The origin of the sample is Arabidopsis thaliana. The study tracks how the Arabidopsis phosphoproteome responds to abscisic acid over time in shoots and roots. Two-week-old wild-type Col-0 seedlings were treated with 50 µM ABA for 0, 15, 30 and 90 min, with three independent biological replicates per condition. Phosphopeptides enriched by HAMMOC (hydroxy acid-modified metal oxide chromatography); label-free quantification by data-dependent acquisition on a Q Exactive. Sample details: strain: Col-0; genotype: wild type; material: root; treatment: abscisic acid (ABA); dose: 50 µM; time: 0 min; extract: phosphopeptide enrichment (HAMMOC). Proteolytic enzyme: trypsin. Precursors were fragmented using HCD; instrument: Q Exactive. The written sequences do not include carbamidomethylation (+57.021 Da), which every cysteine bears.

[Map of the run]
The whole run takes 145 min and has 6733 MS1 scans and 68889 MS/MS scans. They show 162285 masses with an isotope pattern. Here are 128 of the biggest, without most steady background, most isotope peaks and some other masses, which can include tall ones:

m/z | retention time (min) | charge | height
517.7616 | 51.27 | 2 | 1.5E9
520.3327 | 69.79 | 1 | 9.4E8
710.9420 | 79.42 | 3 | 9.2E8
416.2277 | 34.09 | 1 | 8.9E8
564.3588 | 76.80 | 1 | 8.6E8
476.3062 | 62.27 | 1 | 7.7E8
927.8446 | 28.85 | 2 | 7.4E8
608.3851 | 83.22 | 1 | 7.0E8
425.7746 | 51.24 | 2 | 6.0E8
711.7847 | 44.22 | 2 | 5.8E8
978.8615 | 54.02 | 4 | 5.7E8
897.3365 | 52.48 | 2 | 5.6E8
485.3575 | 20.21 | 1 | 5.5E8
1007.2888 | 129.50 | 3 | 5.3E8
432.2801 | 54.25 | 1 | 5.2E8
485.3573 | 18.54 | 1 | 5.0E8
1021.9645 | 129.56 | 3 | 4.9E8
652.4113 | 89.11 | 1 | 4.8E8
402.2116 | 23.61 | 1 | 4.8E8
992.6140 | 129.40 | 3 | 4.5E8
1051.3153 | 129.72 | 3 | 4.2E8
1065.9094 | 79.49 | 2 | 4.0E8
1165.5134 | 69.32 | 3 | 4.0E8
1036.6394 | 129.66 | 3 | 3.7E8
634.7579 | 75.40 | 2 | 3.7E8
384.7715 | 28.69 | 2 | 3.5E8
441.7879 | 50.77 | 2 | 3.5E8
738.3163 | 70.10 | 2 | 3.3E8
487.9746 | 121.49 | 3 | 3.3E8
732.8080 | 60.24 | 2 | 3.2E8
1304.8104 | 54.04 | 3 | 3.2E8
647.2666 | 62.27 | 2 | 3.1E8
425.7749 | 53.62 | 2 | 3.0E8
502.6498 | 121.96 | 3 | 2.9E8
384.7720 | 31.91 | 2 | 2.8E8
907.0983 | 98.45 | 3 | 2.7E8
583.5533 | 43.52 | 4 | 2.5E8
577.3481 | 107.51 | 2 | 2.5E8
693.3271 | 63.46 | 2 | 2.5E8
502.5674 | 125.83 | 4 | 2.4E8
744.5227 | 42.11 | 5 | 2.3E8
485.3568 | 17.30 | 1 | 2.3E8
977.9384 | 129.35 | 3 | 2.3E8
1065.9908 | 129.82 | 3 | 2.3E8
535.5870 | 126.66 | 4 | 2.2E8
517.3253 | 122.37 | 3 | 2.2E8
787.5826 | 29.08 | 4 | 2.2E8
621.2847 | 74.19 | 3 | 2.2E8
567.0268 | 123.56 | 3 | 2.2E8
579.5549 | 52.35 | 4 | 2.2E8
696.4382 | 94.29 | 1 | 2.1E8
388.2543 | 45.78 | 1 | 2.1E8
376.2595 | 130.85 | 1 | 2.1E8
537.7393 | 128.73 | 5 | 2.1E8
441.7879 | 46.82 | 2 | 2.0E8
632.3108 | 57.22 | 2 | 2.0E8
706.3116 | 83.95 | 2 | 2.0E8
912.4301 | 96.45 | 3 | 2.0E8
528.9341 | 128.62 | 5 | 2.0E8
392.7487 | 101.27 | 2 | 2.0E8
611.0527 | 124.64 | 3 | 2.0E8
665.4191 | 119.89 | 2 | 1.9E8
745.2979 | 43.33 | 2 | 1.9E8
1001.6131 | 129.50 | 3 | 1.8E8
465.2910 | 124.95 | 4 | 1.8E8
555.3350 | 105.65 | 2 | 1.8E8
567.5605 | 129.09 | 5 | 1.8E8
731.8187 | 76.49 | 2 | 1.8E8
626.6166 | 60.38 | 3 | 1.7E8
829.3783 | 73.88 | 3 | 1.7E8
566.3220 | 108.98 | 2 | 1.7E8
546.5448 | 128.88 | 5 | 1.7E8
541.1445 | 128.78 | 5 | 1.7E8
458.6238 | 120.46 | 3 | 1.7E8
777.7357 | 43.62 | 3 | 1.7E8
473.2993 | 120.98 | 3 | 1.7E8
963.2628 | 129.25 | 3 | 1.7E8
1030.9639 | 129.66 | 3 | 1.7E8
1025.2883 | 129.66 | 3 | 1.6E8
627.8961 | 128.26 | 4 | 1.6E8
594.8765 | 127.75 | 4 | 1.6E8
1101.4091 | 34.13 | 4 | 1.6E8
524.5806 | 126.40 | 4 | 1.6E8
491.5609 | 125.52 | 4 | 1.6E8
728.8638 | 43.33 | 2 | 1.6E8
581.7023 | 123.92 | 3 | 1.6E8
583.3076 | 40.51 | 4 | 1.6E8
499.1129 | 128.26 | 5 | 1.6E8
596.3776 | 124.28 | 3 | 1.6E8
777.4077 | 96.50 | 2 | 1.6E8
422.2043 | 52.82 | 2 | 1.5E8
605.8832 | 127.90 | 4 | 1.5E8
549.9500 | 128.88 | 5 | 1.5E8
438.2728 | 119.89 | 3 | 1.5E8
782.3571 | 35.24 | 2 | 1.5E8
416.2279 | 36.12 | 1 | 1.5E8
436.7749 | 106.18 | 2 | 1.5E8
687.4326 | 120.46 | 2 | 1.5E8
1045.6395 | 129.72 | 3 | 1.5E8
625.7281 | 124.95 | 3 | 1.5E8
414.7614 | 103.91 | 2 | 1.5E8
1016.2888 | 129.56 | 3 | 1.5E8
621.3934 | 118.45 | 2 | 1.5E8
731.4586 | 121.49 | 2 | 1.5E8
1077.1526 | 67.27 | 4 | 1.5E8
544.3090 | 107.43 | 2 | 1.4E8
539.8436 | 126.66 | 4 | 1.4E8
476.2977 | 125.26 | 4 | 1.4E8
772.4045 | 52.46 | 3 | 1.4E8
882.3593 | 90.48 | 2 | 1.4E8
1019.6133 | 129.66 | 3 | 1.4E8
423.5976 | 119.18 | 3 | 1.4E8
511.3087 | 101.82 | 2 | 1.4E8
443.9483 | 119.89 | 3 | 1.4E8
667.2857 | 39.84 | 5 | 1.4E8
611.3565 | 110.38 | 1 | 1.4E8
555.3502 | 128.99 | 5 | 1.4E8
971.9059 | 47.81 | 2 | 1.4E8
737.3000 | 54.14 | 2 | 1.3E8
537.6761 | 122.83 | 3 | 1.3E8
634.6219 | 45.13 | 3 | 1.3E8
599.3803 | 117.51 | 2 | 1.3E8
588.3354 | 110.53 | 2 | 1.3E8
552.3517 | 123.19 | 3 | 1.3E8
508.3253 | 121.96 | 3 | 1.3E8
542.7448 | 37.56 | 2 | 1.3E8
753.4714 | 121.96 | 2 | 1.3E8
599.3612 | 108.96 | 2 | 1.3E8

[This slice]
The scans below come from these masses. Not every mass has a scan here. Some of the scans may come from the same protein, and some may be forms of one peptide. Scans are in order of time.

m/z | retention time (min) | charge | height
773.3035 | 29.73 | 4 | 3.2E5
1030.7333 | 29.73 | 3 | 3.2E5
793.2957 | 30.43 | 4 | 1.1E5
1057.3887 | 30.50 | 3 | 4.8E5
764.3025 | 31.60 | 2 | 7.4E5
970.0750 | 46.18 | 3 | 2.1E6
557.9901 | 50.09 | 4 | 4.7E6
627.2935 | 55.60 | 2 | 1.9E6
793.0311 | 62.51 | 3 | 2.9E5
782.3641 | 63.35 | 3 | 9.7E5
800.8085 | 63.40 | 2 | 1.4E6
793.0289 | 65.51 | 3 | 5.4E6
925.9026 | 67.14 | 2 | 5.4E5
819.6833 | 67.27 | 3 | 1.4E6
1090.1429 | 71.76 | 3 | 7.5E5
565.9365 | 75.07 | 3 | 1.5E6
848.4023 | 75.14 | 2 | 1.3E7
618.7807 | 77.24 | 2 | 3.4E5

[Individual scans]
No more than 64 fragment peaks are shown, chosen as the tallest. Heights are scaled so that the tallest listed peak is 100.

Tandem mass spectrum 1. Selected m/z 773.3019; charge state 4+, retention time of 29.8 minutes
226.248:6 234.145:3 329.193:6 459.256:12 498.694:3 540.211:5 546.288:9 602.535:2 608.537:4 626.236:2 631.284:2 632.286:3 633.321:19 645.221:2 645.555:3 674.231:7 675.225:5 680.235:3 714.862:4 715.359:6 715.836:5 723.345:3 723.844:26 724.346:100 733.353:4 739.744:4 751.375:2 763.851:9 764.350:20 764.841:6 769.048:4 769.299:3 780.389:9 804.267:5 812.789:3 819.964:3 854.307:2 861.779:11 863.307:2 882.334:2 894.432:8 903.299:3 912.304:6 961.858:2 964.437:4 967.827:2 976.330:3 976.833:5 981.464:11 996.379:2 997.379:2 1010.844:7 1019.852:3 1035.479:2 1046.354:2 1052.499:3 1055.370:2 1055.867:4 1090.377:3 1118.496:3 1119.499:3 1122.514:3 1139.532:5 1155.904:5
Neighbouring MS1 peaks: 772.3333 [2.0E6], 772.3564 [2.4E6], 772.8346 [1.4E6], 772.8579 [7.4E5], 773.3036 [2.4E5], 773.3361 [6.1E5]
Fragment annotation: [(633.321, "y6"), (459.256, "y4"), (981.464, "y9"), (861.779, "b14^2+"), (546.288, "y5"), (780.389, "y7"), (894.432, "y8"), (1010.844, "b17-H2O^2+"), (912.304, "b15^2+"), (675.225, "b11^2+"), (1139.532, "y11"), (976.833, "b16^2+ isotope"), (1155.904, "b20^2+"), (540.211, "b9-H3PO4^2+"), (804.267, "b13^2+"), (739.744, "b12^2+"), (769.048, "parent-NH3^4+"), (964.437, "y9-NH3"), (608.537, "b15^3+"), (1055.867, "b18^2+ isotope"), (1090.377, "b19-NH3^2+"), (680.235, "b17^3+"), (769.299, "parent-NH3^4+ isotope"), (1122.514, "y11-NH3"), (234.145, "y2"), (976.330, "b16^2+"), (1052.499, "y10"), (812.789, "b14-H3PO4^2+"), (498.694, "b8^2+"), (903.299, "b15-H2O^2+"), (819.964, "b21^3+"), (1019.852, "b17^2+"), (1046.354, "b18-H2O^2+"), (967.827, "b16-NH3^2+"), (997.379, "b8 isotope"), (996.379, "b8"), (626.236, "b11-H3PO4^2+"), (1055.370, "b18^2+"), (1035.479, "y10-NH3"), (863.307, "b15-H3PO4^2+"), (882.334, "b7")]
Candidate: HRDEDNDNT[+79.9663]GDEEDTQSASNFSSPQSK
ID confidence: 99%

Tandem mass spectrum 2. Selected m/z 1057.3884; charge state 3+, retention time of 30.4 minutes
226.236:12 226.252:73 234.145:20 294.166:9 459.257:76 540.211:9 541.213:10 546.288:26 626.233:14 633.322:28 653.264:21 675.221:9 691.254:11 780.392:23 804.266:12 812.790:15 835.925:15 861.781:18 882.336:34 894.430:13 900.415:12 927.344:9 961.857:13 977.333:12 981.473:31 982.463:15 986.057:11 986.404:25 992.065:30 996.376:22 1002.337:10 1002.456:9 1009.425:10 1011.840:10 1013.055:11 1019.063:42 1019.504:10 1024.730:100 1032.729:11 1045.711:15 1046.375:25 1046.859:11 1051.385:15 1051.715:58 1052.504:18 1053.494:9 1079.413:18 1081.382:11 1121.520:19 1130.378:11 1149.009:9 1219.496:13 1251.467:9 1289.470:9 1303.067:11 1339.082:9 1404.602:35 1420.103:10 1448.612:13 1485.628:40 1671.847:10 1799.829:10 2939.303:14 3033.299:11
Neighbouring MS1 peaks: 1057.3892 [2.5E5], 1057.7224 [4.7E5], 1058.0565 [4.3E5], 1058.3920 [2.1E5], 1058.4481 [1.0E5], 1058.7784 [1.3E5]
Compared with scan 1, the neutral mass is about 79.96 Da heavier. The peaks in common include scan 1's y2, y4, y5, y6, y7, y8, y9 and y10. Moved by the same mass: that scan's y11 to 1219.496.
Fragment annotation: [(1024.730, "parent-H3PO4^3+"), (459.257, "y4"), (1051.715, "parent-NH3^3+"), (882.336, "b7"), (981.473, "y9"), (633.322, "y6"), (546.288, "y5"), (1046.375, "b18-H3PO4^2+"), (780.392, "y7"), (996.376, "b8"), (653.264, "b5"), (234.145, "y2"), (1121.520, "y11-H3PO4"), (1079.413, "b9-H3PO4"), (861.781, "b14^2+"), (1052.504, "y10"), (1051.385, "parent-H2O^3+"), (812.790, "b14-H3PO4^2+"), (626.233, "b11-H3PO4^2+"), (1219.496, "y11"), (1448.612, "y13"), (894.430, "y8"), (804.266, "b13^2+"), (540.211, "b9-H3PO4^2+"), (1251.467, "b11-H3PO4"), (294.166, "b2"), (675.221, "b11^2+"), (927.344, "b16-H3PO4^2+")]
Candidate: HRDEDNDNT[+79.9663]GDEEDTQS[+79.9663]ASNFSSPQSK
ID confidence: 99%

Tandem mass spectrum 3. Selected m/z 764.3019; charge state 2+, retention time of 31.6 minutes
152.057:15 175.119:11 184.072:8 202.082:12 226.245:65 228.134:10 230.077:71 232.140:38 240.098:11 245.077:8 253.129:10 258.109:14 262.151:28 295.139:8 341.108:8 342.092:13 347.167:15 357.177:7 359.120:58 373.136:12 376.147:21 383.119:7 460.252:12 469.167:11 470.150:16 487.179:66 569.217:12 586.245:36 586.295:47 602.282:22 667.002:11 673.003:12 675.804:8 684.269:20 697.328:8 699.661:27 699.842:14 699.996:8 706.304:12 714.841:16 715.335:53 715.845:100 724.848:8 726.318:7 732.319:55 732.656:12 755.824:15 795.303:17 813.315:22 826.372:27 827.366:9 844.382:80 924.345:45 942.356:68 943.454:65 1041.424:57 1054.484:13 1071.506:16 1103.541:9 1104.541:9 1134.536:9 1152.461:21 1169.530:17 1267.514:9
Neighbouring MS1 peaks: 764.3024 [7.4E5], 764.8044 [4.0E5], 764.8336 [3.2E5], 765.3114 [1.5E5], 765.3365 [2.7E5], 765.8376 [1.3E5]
Fragment annotation: [(844.382, "y8-H3PO4"), (230.077, "b2"), (942.356, "y8"), (487.179, "b4"), (943.454, "y9-H3PO4"), (359.120, "b3"), (1041.424, "y9"), (715.335, "y7-H3PO4"), (586.295, "y6-H3PO4"), (924.345, "y8-H2O"), (232.140, "y2"), (586.245, "b5"), (813.315, "y7"), (1152.461, "y10-NH3"), (684.269, "y6"), (795.303, "y7-H2O"), (1071.506, "y10-H3PO4"), (470.150, "b4-NH3"), (347.167, "y3"), (258.109, "int. EQ"), (342.092, "b3-NH3"), (569.217, "b5-NH3"), (373.136, "int. DEQ"), (460.252, "y4"), (202.082, "a2"), (175.119, "y1"), (469.167, "b4-H2O"), (240.098, "int. EQ-H2O"), (228.134, "int. QV"), (341.108, "b3-H2O"), (245.077, "int. DE"), (357.177, "int. EQV")]
Candidate: NDEQVEEGS[+79.9663]LDGR
ID confidence: 99%

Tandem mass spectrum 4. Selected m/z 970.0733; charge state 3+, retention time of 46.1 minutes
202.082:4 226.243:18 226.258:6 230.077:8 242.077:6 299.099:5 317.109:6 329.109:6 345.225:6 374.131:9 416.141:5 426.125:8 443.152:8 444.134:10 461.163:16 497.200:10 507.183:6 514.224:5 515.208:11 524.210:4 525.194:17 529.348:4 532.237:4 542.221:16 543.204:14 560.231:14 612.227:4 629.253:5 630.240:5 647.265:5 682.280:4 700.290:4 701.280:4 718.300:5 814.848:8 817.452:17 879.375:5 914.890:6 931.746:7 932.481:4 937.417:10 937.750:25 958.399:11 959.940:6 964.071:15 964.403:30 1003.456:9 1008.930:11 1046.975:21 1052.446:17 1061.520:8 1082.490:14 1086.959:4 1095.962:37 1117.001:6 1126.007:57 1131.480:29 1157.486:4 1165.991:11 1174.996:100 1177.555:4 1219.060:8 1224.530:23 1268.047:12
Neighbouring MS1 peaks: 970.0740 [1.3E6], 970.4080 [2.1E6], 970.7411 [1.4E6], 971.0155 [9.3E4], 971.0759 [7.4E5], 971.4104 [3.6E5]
Fragment annotation: [(1174.996, "y22^2+"), (1126.007, "y22-H3PO4^2+"), (1095.962, "y20^2+"), (964.403, "parent-NH3^3+"), (1131.480, "y21^2+"), (937.750, "parent-H3PO4^3+ isotope"), (1224.530, "y23^2+"), (1046.975, "y20-H3PO4^2+"), (1052.446, "y19^2+"), (817.452, "y8"), (542.221, "b6-H2O"), (461.163, "b5"), (964.071, "parent-H2O^3+"), (1082.490, "y21-H3PO4^2+"), (560.231, "b6"), (543.204, "b6-NH3"), (1268.047, "y24^2+"), (1008.930, "y18^2+"), (1165.991, "y22-H2O^2+"), (444.134, "b5-NH3"), (937.417, "parent-H3PO4^3+"), (374.131, "b4"), (1003.456, "y19-H3PO4^2+"), (814.848, "y14^2+"), (1219.060, "y24-H3PO4^2+"), (443.152, "b5-H2O"), (230.077, "int. DN"), (1061.520, "y10"), (345.225, "y3"), (959.940, "y18-H3PO4^2+"), (914.890, "y16^2+"), (317.109, "int. SDN"), (242.077, "b3-H2O"), (299.099, "int. SDN-H2O"), (718.300, "b8"), (879.375, "y15^2+"), (629.253, "b7-H2O"), (647.265, "b7"), (630.240, "b7-NH3"), (932.481, "y9"), (532.237, "a6"), (529.348, "y5"), (700.290, "b8-H2O"), (202.082, "int. NS"), (701.280, "b8-NH3"), (1086.959, "y20-H2O^2+")]
Candidate: GSDNSVSASSSTAERES[+79.9663]DEDSSNALAVR
ID confidence: 98%

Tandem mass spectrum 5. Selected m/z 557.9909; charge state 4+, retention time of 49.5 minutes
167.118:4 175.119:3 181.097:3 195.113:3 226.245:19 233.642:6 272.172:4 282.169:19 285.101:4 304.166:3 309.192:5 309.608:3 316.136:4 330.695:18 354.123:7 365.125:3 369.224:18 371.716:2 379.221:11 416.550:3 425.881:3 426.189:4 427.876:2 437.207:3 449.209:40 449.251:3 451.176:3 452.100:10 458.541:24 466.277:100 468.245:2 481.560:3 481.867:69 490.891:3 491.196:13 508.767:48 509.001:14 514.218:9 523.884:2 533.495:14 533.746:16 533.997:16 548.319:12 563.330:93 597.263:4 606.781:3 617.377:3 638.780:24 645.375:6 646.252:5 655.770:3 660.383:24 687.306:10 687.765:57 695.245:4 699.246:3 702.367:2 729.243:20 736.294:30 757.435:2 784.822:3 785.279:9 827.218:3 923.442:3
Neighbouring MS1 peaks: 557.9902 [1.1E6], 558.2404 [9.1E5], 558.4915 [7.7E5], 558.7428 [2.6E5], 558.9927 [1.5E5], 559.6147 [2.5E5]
Fragment annotation: no assignments
Candidate: no reliable match

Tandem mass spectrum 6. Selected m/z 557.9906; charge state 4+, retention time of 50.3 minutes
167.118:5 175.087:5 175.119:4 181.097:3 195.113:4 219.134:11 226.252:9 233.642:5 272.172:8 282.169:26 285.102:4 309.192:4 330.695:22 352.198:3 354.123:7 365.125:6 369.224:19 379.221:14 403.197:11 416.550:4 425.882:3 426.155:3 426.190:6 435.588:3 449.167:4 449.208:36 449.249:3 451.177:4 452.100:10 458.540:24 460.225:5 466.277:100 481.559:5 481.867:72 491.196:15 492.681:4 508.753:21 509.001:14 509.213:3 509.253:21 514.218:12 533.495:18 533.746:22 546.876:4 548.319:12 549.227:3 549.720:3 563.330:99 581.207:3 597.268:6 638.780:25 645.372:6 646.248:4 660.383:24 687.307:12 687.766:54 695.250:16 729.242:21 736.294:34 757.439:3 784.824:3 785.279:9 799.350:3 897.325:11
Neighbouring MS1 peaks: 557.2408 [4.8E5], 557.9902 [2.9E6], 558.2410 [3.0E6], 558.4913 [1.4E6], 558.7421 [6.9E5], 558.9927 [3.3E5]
Fragment annotation: no assignments
Candidate: no confident match

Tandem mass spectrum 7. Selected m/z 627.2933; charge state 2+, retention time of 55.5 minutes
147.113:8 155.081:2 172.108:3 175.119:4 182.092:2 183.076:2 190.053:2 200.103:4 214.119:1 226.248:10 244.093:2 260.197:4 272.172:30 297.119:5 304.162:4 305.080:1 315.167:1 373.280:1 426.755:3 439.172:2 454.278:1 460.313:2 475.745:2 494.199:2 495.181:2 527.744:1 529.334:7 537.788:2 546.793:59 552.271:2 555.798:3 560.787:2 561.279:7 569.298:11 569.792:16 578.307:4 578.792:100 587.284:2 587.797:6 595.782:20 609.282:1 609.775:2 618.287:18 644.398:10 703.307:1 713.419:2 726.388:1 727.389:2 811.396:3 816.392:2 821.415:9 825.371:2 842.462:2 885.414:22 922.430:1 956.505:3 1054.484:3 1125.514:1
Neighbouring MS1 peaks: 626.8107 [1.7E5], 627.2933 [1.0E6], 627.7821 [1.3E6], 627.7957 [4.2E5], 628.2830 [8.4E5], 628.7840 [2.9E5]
Fragment annotation: [(618.287, "parent-H2O^2+"), (644.398, "y6"), (147.113, "y1"), (529.334, "y5-H2O"), (297.119, "b3-NH3"), (260.197, "y2"), (578.307, "parent-H3PO4^2+"), (200.103, "b2"), (811.396, "y7"), (172.108, "a2"), (1054.484, "y9"), (956.505, "y9-H3PO4"), (842.462, "y8-H3PO4"), (713.419, "y7-H3PO4"), (460.313, "y4"), (183.076, "b2-NH3"), (182.092, "b2-H2O"), (373.280, "y3"), (922.430, "y8-H2O"), (1125.514, "y10"), (527.744, "y9^2+")]
Candidate: QANES[+79.9663]PSSLLK
ID confidence: 99%

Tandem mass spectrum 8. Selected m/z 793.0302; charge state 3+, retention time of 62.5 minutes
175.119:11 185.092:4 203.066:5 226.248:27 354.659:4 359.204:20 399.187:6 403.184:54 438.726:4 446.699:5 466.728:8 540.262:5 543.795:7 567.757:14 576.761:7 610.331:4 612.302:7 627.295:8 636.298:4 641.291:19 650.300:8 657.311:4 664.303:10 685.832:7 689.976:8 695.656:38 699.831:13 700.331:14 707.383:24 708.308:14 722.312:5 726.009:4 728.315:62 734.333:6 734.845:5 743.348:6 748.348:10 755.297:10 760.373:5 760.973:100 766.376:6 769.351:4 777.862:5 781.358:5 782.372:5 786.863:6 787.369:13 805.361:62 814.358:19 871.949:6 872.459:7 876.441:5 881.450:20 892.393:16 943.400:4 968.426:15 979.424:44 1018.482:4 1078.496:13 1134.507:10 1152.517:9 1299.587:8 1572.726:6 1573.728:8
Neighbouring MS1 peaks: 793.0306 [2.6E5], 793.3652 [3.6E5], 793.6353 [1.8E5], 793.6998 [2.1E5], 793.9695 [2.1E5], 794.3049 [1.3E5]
Fragment annotation: [(805.361, "y7"), (403.184, "y7^2+"), (979.424, "y9"), (707.383, "y7-H3PO4"), (881.450, "y9-H3PO4"), (359.204, "y3"), (814.358, "b8"), (641.291, "b13-H2O^2+"), (892.393, "y8"), (968.426, "b10"), (708.308, "y6"), (567.757, "b12-H2O^2+"), (700.331, "b14^2+ isotope"), (699.831, "b14^2+"), (1078.496, "y10"), (175.119, "y1"), (1134.507, "b12-H2O"), (1152.517, "b12"), (1299.587, "b13"), (650.300, "b13^2+"), (1573.728, "b16 isotope"), (576.761, "b12^2+"), (612.302, "int. PVKGDD"), (743.348, "b15^2+"), (786.863, "b16^2+"), (1572.726, "b16"), (399.187, "b4"), (760.373, "parent-H3PO4^3+"), (203.066, "b2"), (777.862, "b16-H2O^2+"), (446.699, "y8^2+"), (354.659, "y6^2+"), (610.331, "y6-H3PO4"), (185.092, "int. PS")]
Candidate: SDPVKGDDPGPSFVSSPPAT[+79.9663]PSR
ID confidence: 98%

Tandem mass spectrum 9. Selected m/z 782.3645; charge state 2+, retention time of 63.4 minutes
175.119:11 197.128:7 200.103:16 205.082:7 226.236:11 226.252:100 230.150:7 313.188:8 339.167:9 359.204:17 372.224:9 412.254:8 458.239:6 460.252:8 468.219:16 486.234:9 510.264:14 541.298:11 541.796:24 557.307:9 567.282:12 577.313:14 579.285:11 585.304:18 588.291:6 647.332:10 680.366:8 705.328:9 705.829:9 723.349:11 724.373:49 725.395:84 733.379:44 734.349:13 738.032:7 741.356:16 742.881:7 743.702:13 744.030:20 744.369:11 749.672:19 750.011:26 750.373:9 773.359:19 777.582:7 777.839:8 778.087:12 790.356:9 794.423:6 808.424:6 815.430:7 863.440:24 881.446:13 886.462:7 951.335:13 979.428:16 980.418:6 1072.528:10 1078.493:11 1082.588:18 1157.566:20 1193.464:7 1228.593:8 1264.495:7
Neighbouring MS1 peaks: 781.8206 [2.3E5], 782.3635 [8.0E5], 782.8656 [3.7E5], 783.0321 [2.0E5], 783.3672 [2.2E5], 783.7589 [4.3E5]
Relative to scan 8, the neutral mass is about 813.35 Da lighter. The peaks in common include that scan's y1, y3, y9 and y10. Moved by the same mass: scan 8's b12 to 339.167 (b4 here), b13 to 486.234 (b5 here).
Fragment annotation: [(725.395, "y7"), (733.379, "parent-H3PO4^2+"), (773.359, "parent-H2O^2+"), (585.304, "b6"), (359.204, "y3"), (979.428, "y9"), (741.356, "b8-H3PO4"), (468.219, "b5-H2O"), (881.446, "y9-H3PO4"), (175.119, "y1"), (1078.493, "y10"), (705.829, "y13^2+ isotope"), (557.307, "a6"), (339.167, "b4"), (486.234, "b5"), (705.328, "y13^2+"), (460.252, "y4"), (794.423, "y8-H3PO4"), (458.239, "a5")]
Candidate: PGPSFVSS[+79.9663]PPATPSR
ID confidence: 90%
Runners-up: PGPSFVS[+79.9663]SPPATPSR (5%)
Localization is not certain.

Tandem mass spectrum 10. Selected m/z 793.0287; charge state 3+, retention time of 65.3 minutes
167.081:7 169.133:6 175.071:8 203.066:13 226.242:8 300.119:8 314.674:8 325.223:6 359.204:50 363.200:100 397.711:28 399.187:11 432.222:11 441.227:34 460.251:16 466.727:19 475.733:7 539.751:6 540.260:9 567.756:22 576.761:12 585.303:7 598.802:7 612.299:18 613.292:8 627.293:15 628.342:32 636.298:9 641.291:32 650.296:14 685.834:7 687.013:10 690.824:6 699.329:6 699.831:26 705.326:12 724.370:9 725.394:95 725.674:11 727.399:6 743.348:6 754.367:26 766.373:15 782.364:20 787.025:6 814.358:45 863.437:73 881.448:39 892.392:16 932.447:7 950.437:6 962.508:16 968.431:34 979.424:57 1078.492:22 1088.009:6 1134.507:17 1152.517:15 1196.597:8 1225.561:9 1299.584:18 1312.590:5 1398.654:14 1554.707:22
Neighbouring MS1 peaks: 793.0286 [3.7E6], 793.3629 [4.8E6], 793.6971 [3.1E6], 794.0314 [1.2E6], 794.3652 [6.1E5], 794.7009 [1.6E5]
Same precursor as scan 8, but 3 min later. A modification may sit on another residue here, which would move the fragments between the two sites. The peaks in common include that scan's b13, b13^2+, b14^2+, b15^2+, y3, y8, y9 and y10.
Fragment annotation: [(363.200, "y7^2+"), (725.394, "y7"), (979.424, "y9"), (359.204, "y3"), (814.358, "b8"), (881.448, "y9-H3PO4"), (441.227, "y9-H3PO4^2+"), (968.431, "b10"), (628.342, "y6"), (641.291, "b13-H2O^2+"), (397.711, "y8-H3PO4^2+"), (699.831, "b14^2+"), (567.756, "b12-H2O^2+"), (1078.492, "y10"), (1554.707, "b16-H3PO4"), (782.364, "y15^2+"), (612.299, "int. PVKGDD"), (1299.584, "b13"), (1134.507, "b12-H2O"), (892.392, "y8"), (460.251, "y4"), (1152.517, "b12"), (650.296, "b13^2+"), (1398.654, "b14"), (203.066, "b2"), (705.326, "y13^2+"), (576.761, "b12^2+"), (399.187, "b4"), (725.674, "y21^3+"), (1225.561, "y11"), (314.674, "y6^2+"), (300.119, "b3"), (175.071, "a2"), (585.303, "int. PGPSFV"), (325.223, "int. PVK"), (787.025, "parent-H2O^3+"), (743.348, "b15^2+"), (1088.009, "y21^2+"), (699.329, "b7"), (539.751, "y10^2+"), (690.824, "b14-H2O^2+"), (1312.590, "y12")]
Candidate: SDPVKGDDPGPSFVSS[+79.9663]PPATPSR
ID confidence: 99%

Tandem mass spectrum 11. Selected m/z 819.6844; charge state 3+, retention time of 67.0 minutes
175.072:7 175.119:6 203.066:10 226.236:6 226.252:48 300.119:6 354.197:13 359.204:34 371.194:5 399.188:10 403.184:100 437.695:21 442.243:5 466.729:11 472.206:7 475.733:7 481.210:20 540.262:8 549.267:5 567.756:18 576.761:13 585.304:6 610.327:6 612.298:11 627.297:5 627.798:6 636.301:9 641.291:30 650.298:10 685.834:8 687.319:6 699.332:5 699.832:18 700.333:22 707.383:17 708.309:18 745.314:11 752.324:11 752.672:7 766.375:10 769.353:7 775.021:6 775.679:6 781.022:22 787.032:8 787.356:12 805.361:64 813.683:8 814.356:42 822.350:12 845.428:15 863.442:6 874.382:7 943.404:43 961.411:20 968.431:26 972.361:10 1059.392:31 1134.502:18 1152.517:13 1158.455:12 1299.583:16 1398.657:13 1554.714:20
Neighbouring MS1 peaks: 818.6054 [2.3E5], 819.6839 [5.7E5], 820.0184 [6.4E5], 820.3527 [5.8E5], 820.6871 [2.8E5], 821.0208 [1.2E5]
Relative to scan 8, this peptide measures about 79.96 Da heavier. Shared peaks include scan 8's b13, b13^2+, b14^2+, y1, y3, y6, y7 and y7^2+. Shifted by that mass: that scan's y8 to 972.361, y9 to 1059.392, y10 to 1158.455.
Fragment annotation: [(403.184, "y7^2+"), (805.361, "y7"), (814.356, "b8"), (359.204, "y3"), (1059.392, "y9"), (641.291, "b13-H2O^2+"), (968.431, "b10"), (700.333, "b14^2+ isotope"), (437.695, "y8-H3PO4^2+"), (1554.714, "b16-H3PO4"), (961.411, "y9-H3PO4"), (481.210, "y9-H3PO4^2+"), (567.756, "b12-H2O^2+"), (1134.502, "b12-H2O"), (708.309, "y6"), (699.832, "b14^2+"), (707.383, "y7-H3PO4"), (1299.583, "b13"), (354.197, "y7-H3PO4^2+"), (1152.517, "b12"), (576.761, "b12^2+"), (1398.657, "b14"), (787.356, "y7-H2O"), (1158.455, "y10"), (822.350, "y15^2+"), (612.298, "int. PVKGDD"), (745.314, "y13^2+"), (650.298, "b13^2+"), (399.188, "b4"), (972.361, "y8"), (203.066, "b2"), (787.032, "parent-H3PO4^3+"), (813.683, "parent-H2O^3+"), (874.382, "y8-H3PO4"), (175.072, "a2"), (300.119, "b3"), (610.327, "y6-H3PO4"), (585.304, "int. PGPSFV"), (175.119, "y1"), (371.194, "a4"), (442.243, "y4-H3PO4"), (699.332, "b7")]
Candidate: SDPVKGDDPGPSFVSS[+79.9663]PPAT[+79.9663]PSR
ID confidence: 98%

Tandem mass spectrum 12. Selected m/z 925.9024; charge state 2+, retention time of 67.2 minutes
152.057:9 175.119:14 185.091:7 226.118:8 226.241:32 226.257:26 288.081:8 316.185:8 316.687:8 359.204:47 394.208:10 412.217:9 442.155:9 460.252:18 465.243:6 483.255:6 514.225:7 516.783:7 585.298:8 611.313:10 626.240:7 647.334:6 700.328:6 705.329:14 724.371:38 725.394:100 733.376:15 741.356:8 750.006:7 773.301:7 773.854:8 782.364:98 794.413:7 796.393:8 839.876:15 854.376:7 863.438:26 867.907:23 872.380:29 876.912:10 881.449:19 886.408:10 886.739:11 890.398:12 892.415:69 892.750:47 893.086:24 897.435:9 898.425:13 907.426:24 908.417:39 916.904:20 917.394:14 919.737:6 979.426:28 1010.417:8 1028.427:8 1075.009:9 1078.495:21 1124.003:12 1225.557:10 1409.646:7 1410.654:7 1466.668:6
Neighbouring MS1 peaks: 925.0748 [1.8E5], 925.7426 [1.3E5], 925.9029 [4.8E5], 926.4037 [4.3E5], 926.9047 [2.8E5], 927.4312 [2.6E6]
Relative to scan 9, this peptide measures about 287.08 Da heavier. The peaks in common include that scan's y1, y3, y4, y7, y9, y10 and y13^2+. Moved by the same mass: that scan's b4 to 626.240 (b7 here), b6 to 872.380 (b9 here).
Fragment annotation: [(725.394, "y7"), (782.364, "y15^2+"), (359.204, "y3"), (872.380, "b9"), (979.426, "y9"), (1078.495, "y10"), (916.904, "parent-H2O^2+"), (881.449, "y9-H3PO4"), (460.252, "y4"), (839.876, "y16^2+"), (733.376, "y15-H3PO4^2+"), (175.119, "y1"), (705.329, "y13^2+"), (917.394, "parent-NH3^2+"), (1225.557, "y11"), (611.313, "y6-NH3"), (876.912, "parent-H3PO4^2+"), (442.155, "b5"), (773.854, "y15-NH3^2+"), (1028.427, "b11-H3PO4"), (288.081, "b3"), (1410.654, "y13 isotope"), (1409.646, "y13"), (185.091, "int. PS"), (854.376, "b9-H2O"), (794.413, "y8-H3PO4"), (626.240, "b7"), (1466.668, "y14")]
Candidate: GDDPGPSFVSS[+79.9663]PPATPSR
ID confidence: 95%

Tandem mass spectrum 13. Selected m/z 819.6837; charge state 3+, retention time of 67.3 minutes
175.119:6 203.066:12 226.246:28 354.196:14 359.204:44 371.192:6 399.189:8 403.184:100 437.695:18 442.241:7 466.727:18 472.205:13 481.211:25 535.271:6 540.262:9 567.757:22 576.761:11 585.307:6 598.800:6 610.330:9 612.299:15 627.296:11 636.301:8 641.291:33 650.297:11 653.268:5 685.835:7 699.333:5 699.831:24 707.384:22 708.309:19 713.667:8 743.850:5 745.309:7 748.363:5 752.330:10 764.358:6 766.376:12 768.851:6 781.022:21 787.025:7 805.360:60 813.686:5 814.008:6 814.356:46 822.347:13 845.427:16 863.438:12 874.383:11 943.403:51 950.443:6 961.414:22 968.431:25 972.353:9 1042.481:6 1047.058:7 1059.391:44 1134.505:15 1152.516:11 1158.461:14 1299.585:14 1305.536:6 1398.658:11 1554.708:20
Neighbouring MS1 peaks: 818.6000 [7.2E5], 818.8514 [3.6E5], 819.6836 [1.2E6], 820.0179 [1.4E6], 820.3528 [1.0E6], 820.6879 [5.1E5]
Same precursor as scan 11 and at about the same time. The peaks in common include that scan's y6, y7, y7^2+, y8, y9, y10, y13^2+ and y15^2+.
Fragment annotation: [(403.184, "y7^2+"), (805.360, "y7"), (814.356, "b8"), (1059.391, "y9"), (359.204, "y3"), (641.291, "b13-H2O^2+"), (481.211, "y9-H3PO4^2+"), (968.431, "b10"), (699.831, "b14^2+"), (707.384, "y7-H3PO4"), (567.757, "b12-H2O^2+"), (961.414, "y9-H3PO4"), (1554.708, "b16-H3PO4"), (708.309, "y6"), (437.695, "y8-H3PO4^2+"), (612.299, "int. PVKGDD"), (1134.505, "b12-H2O"), (1299.585, "b13"), (1158.461, "y10"), (354.196, "y7-H3PO4^2+"), (822.347, "y15^2+"), (203.066, "b2"), (1152.516, "b12"), (874.383, "y8-H3PO4"), (576.761, "b12^2+"), (650.297, "b13^2+"), (1398.658, "b14"), (752.330, "y21^3+"), (972.353, "y8"), (610.330, "y6-H3PO4"), (399.189, "b4"), (787.025, "parent-H3PO4^3+"), (745.309, "y13^2+"), (442.241, "y4-H3PO4"), (175.119, "y1"), (814.008, "parent-NH3^3+"), (585.307, "int. PGPSFV"), (371.192, "a4"), (1305.536, "y11"), (699.333, "b7"), (653.268, "y11^2+"), (813.686, "parent-H2O^3+")]
Candidate: SDPVKGDDPGPSFVSS[+79.9663]PPAT[+79.9663]PSR
ID confidence: 98%

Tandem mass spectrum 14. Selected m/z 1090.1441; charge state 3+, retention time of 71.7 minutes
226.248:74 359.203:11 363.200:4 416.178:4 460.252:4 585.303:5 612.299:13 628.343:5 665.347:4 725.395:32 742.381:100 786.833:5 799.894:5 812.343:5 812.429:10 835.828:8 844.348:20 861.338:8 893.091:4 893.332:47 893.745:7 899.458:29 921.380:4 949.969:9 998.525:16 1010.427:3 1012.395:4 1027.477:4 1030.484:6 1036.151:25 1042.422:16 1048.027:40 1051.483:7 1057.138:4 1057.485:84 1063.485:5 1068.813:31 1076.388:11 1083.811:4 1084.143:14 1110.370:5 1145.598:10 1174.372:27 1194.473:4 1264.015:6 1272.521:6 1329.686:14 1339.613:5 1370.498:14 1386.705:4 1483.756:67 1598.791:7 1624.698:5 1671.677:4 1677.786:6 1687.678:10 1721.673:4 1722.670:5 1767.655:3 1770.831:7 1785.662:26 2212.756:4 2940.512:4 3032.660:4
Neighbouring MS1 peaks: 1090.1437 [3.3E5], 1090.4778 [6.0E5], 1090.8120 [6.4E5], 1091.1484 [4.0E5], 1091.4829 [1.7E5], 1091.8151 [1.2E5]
Relative to scan 10, the neutral mass is about 891.35 Da heavier. Shared peaks include scan 10's y3, y4, y6, y7 and y7^2+.
Fragment annotation: [(742.381, "y15^2+"), (1057.485, "parent-H3PO4^3+"), (1483.756, "y15"), (893.332, "b16^2+"), (1048.027, "y21^2+"), (725.395, "y7"), (1068.813, "parent-CH4SO^3+"), (899.458, "y9"), (1174.372, "b10"), (1785.662, "b16"), (844.348, "b16-H3PO4^2+"), (998.525, "y10"), (1329.686, "y13"), (1370.498, "b12"), (1084.143, "parent-H2O^3+"), (612.299, "int. PVKGDD"), (359.203, "y3"), (1076.388, "b10-H3PO4"), (812.429, "y8"), (1687.678, "b16-H3PO4"), (1145.598, "y11"), (949.969, "y19^2+"), (835.828, "b15^2+"), (1770.831, "y18"), (1598.791, "y16"), (1272.521, "b24^2+"), (1264.015, "b24-NH3^2+"), (1722.670, "b16-CH4SO isotope"), (786.833, "b15-H3PO4^2+"), (799.894, "y16^2+"), (585.303, "int. PGPSFV"), (1110.370, "b10-CH4SO"), (628.343, "y6"), (1386.705, "y14"), (416.178, "int. KGDD"), (363.200, "y7^2+"), (460.252, "y4"), (665.347, "y13^2+"), (1721.673, "b16-CH4SO"), (921.380, "b18-H3PO4^2+"), (1767.655, "b16-H2O")]
Candidate: [+42.0106]-M[+15.9949]ES[+79.9663]ADSGRSDPVKGDDPGPSFVSSPPATPSR
ID confidence: 50%
Runners-up: [+42.0106]-M[+15.9949]ESADS[+79.9663]GRSDPVKGDDPGPSFVSSPPATPSR (35%); [+42.0106]-M[+15.9949]ESADSGRS[+79.9663]DPVKGDDPGPSFVSSPPATPSR (10%)
Localization is not certain.

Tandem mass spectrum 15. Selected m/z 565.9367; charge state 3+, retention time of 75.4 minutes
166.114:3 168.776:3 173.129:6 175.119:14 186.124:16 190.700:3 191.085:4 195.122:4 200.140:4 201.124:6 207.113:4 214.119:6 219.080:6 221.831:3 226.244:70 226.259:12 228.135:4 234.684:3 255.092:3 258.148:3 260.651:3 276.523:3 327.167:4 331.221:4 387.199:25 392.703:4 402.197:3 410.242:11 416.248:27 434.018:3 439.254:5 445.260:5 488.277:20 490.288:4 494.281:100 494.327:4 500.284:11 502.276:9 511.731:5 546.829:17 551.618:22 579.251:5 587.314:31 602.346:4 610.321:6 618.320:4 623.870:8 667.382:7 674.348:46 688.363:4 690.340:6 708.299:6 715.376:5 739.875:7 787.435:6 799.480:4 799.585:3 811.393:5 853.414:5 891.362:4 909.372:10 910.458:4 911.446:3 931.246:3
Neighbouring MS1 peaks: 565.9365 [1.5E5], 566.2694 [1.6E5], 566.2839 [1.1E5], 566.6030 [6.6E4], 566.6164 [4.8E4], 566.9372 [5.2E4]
Fragment annotation: [(674.348, "y6"), (587.314, "y5"), (387.199, "y3"), (175.119, "y1"), (410.242, "b4-H3PO4"), (500.284, "y4"), (909.372, "b8"), (787.435, "y7"), (708.299, "b6"), (610.321, "b6-H3PO4"), (579.251, "b5"), (811.393, "b8-H3PO4"), (891.362, "b8-H2O"), (200.140, "a2"), (228.135, "b2"), (402.197, "int. SNLS")]
Candidate: VQS[+79.9663]LAESNLSSLPDR
ID confidence: 98%

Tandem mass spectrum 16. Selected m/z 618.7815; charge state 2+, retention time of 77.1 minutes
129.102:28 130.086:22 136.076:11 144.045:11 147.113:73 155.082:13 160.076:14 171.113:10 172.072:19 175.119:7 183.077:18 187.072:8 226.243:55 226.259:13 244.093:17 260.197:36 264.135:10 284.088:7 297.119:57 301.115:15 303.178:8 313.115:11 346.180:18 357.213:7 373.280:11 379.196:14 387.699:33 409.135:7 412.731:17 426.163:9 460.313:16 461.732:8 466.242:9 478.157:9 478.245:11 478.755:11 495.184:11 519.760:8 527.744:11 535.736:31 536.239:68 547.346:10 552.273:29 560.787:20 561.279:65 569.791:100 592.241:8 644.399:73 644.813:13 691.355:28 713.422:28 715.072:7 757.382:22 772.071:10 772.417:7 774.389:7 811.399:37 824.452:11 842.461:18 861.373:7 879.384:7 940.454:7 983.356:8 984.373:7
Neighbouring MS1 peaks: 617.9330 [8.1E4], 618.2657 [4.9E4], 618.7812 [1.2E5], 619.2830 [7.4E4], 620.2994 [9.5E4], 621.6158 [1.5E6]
Against scan 7, the neutral mass is about 17.02 Da lighter. Shared peaks include scan 7's y1, y2, y3, y4, y6, y7 and y9^2+. Shifted by that mass: that scan's b2 to 183.077.
Fragment annotation: [(569.791, "parent-H3PO4^2+"), (147.113, "y1"), (644.399, "y6"), (297.119, "b3"), (811.399, "y7"), (260.197, "y2"), (129.102, "y1-H2O"), (713.422, "y7-H3PO4"), (130.086, "y1-NH3"), (183.077, "b2"), (842.461, "y8-H3PO4"), (244.093, "int. NE"), (460.313, "y4"), (155.082, "a2"), (495.184, "b5-H3PO4"), (478.755, "y9-H3PO4^2+"), (373.280, "y3"), (527.744, "y9^2+"), (547.346, "y5"), (426.163, "b4"), (592.241, "b6-H3PO4"), (409.135, "b4-NH3"), (879.384, "b9-H3PO4"), (357.213, "y7-H3PO4^2+")]
Candidate: [-17.0265]-QANES[+79.9663]PSSLLK
ID confidence: 99%

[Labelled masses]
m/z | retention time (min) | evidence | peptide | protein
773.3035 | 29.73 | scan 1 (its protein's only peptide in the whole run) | HRDEDNDNT[+79.9663]GDEEDTQSASNFSSPQSK | Myb/SANT-like DNA-binding domain protein (Q0WRG4) (rests on one peptide)
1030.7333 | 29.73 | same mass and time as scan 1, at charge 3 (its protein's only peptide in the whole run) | HRDEDNDNT[+79.9663]GDEEDTQSASNFSSPQSK | Myb/SANT-like DNA-binding domain protein (Q0WRG4) (rests on one peptide)
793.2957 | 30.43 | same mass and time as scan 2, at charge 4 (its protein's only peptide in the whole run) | HRDEDNDNT[+79.9663]GDEEDTQS[+79.9663]ASNFSSPQSK | Myb/SANT-like DNA-binding domain protein (Q0WRG4) (rests on one peptide)
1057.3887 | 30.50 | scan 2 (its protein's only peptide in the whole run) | HRDEDNDNT[+79.9663]GDEEDTQS[+79.9663]ASNFSSPQSK | Myb/SANT-like DNA-binding domain protein (Q0WRG4) (rests on one peptide)
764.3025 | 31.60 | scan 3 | NDEQVEEGS[+79.9663]LDGR | UPL1
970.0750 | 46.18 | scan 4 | GSDNSVSASSSTAERES[+79.9663]DEDSSNALAVR | UPL1
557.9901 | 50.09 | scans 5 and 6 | no label | -
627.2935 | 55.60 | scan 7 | QANES[+79.9663]PSSLLK | CHR17
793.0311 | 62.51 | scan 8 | SDPVKGDDPGPSFVSSPPAT[+79.9663]PSR | LSH6
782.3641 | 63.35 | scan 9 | PGPSFVSS[+79.9663]PPATPSR (site uncertain) | LSH6
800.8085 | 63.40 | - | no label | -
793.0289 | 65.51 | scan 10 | SDPVKGDDPGPSFVSS[+79.9663]PPATPSR | LSH6
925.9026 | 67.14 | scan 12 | GDDPGPSFVSS[+79.9663]PPATPSR | LSH6
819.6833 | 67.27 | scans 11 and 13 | SDPVKGDDPGPSFVSS[+79.9663]PPAT[+79.9663]PSR | LSH6
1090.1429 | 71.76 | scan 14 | [+42.0106]-M[+15.9949]ES[+79.9663]ADSGRSDPVKGDDPGPSFVSSPPATPSR (site uncertain) | LSH6
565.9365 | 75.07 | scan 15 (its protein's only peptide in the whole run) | VQS[+79.9663]LAESNLSSLPDR | JOX2 (rests on one peptide)
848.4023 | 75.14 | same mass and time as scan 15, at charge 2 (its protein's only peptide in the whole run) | VQS[+79.9663]LAESNLSSLPDR | JOX2 (rests on one peptide)
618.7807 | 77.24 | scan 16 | [-17.0265]-QANES[+79.9663]PSSLLK | CHR17

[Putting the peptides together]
- Scans 3 and 4: 2 peptides of E3 ubiquitin-protein ligase UPL1 (UPL1, Q8GY23). These scans cover residues 890-917 and 2590-2602 of its 3681 residues.
- Scans 8, 9, 10, 11, 12, 13 and 14: 4 peptides of Protein LIGHT-DEPENDENT SHORT HYPOCOTYLS 6 (LSH6, Q9LMK2). These scans cover residues 1-31 of its 196 residues.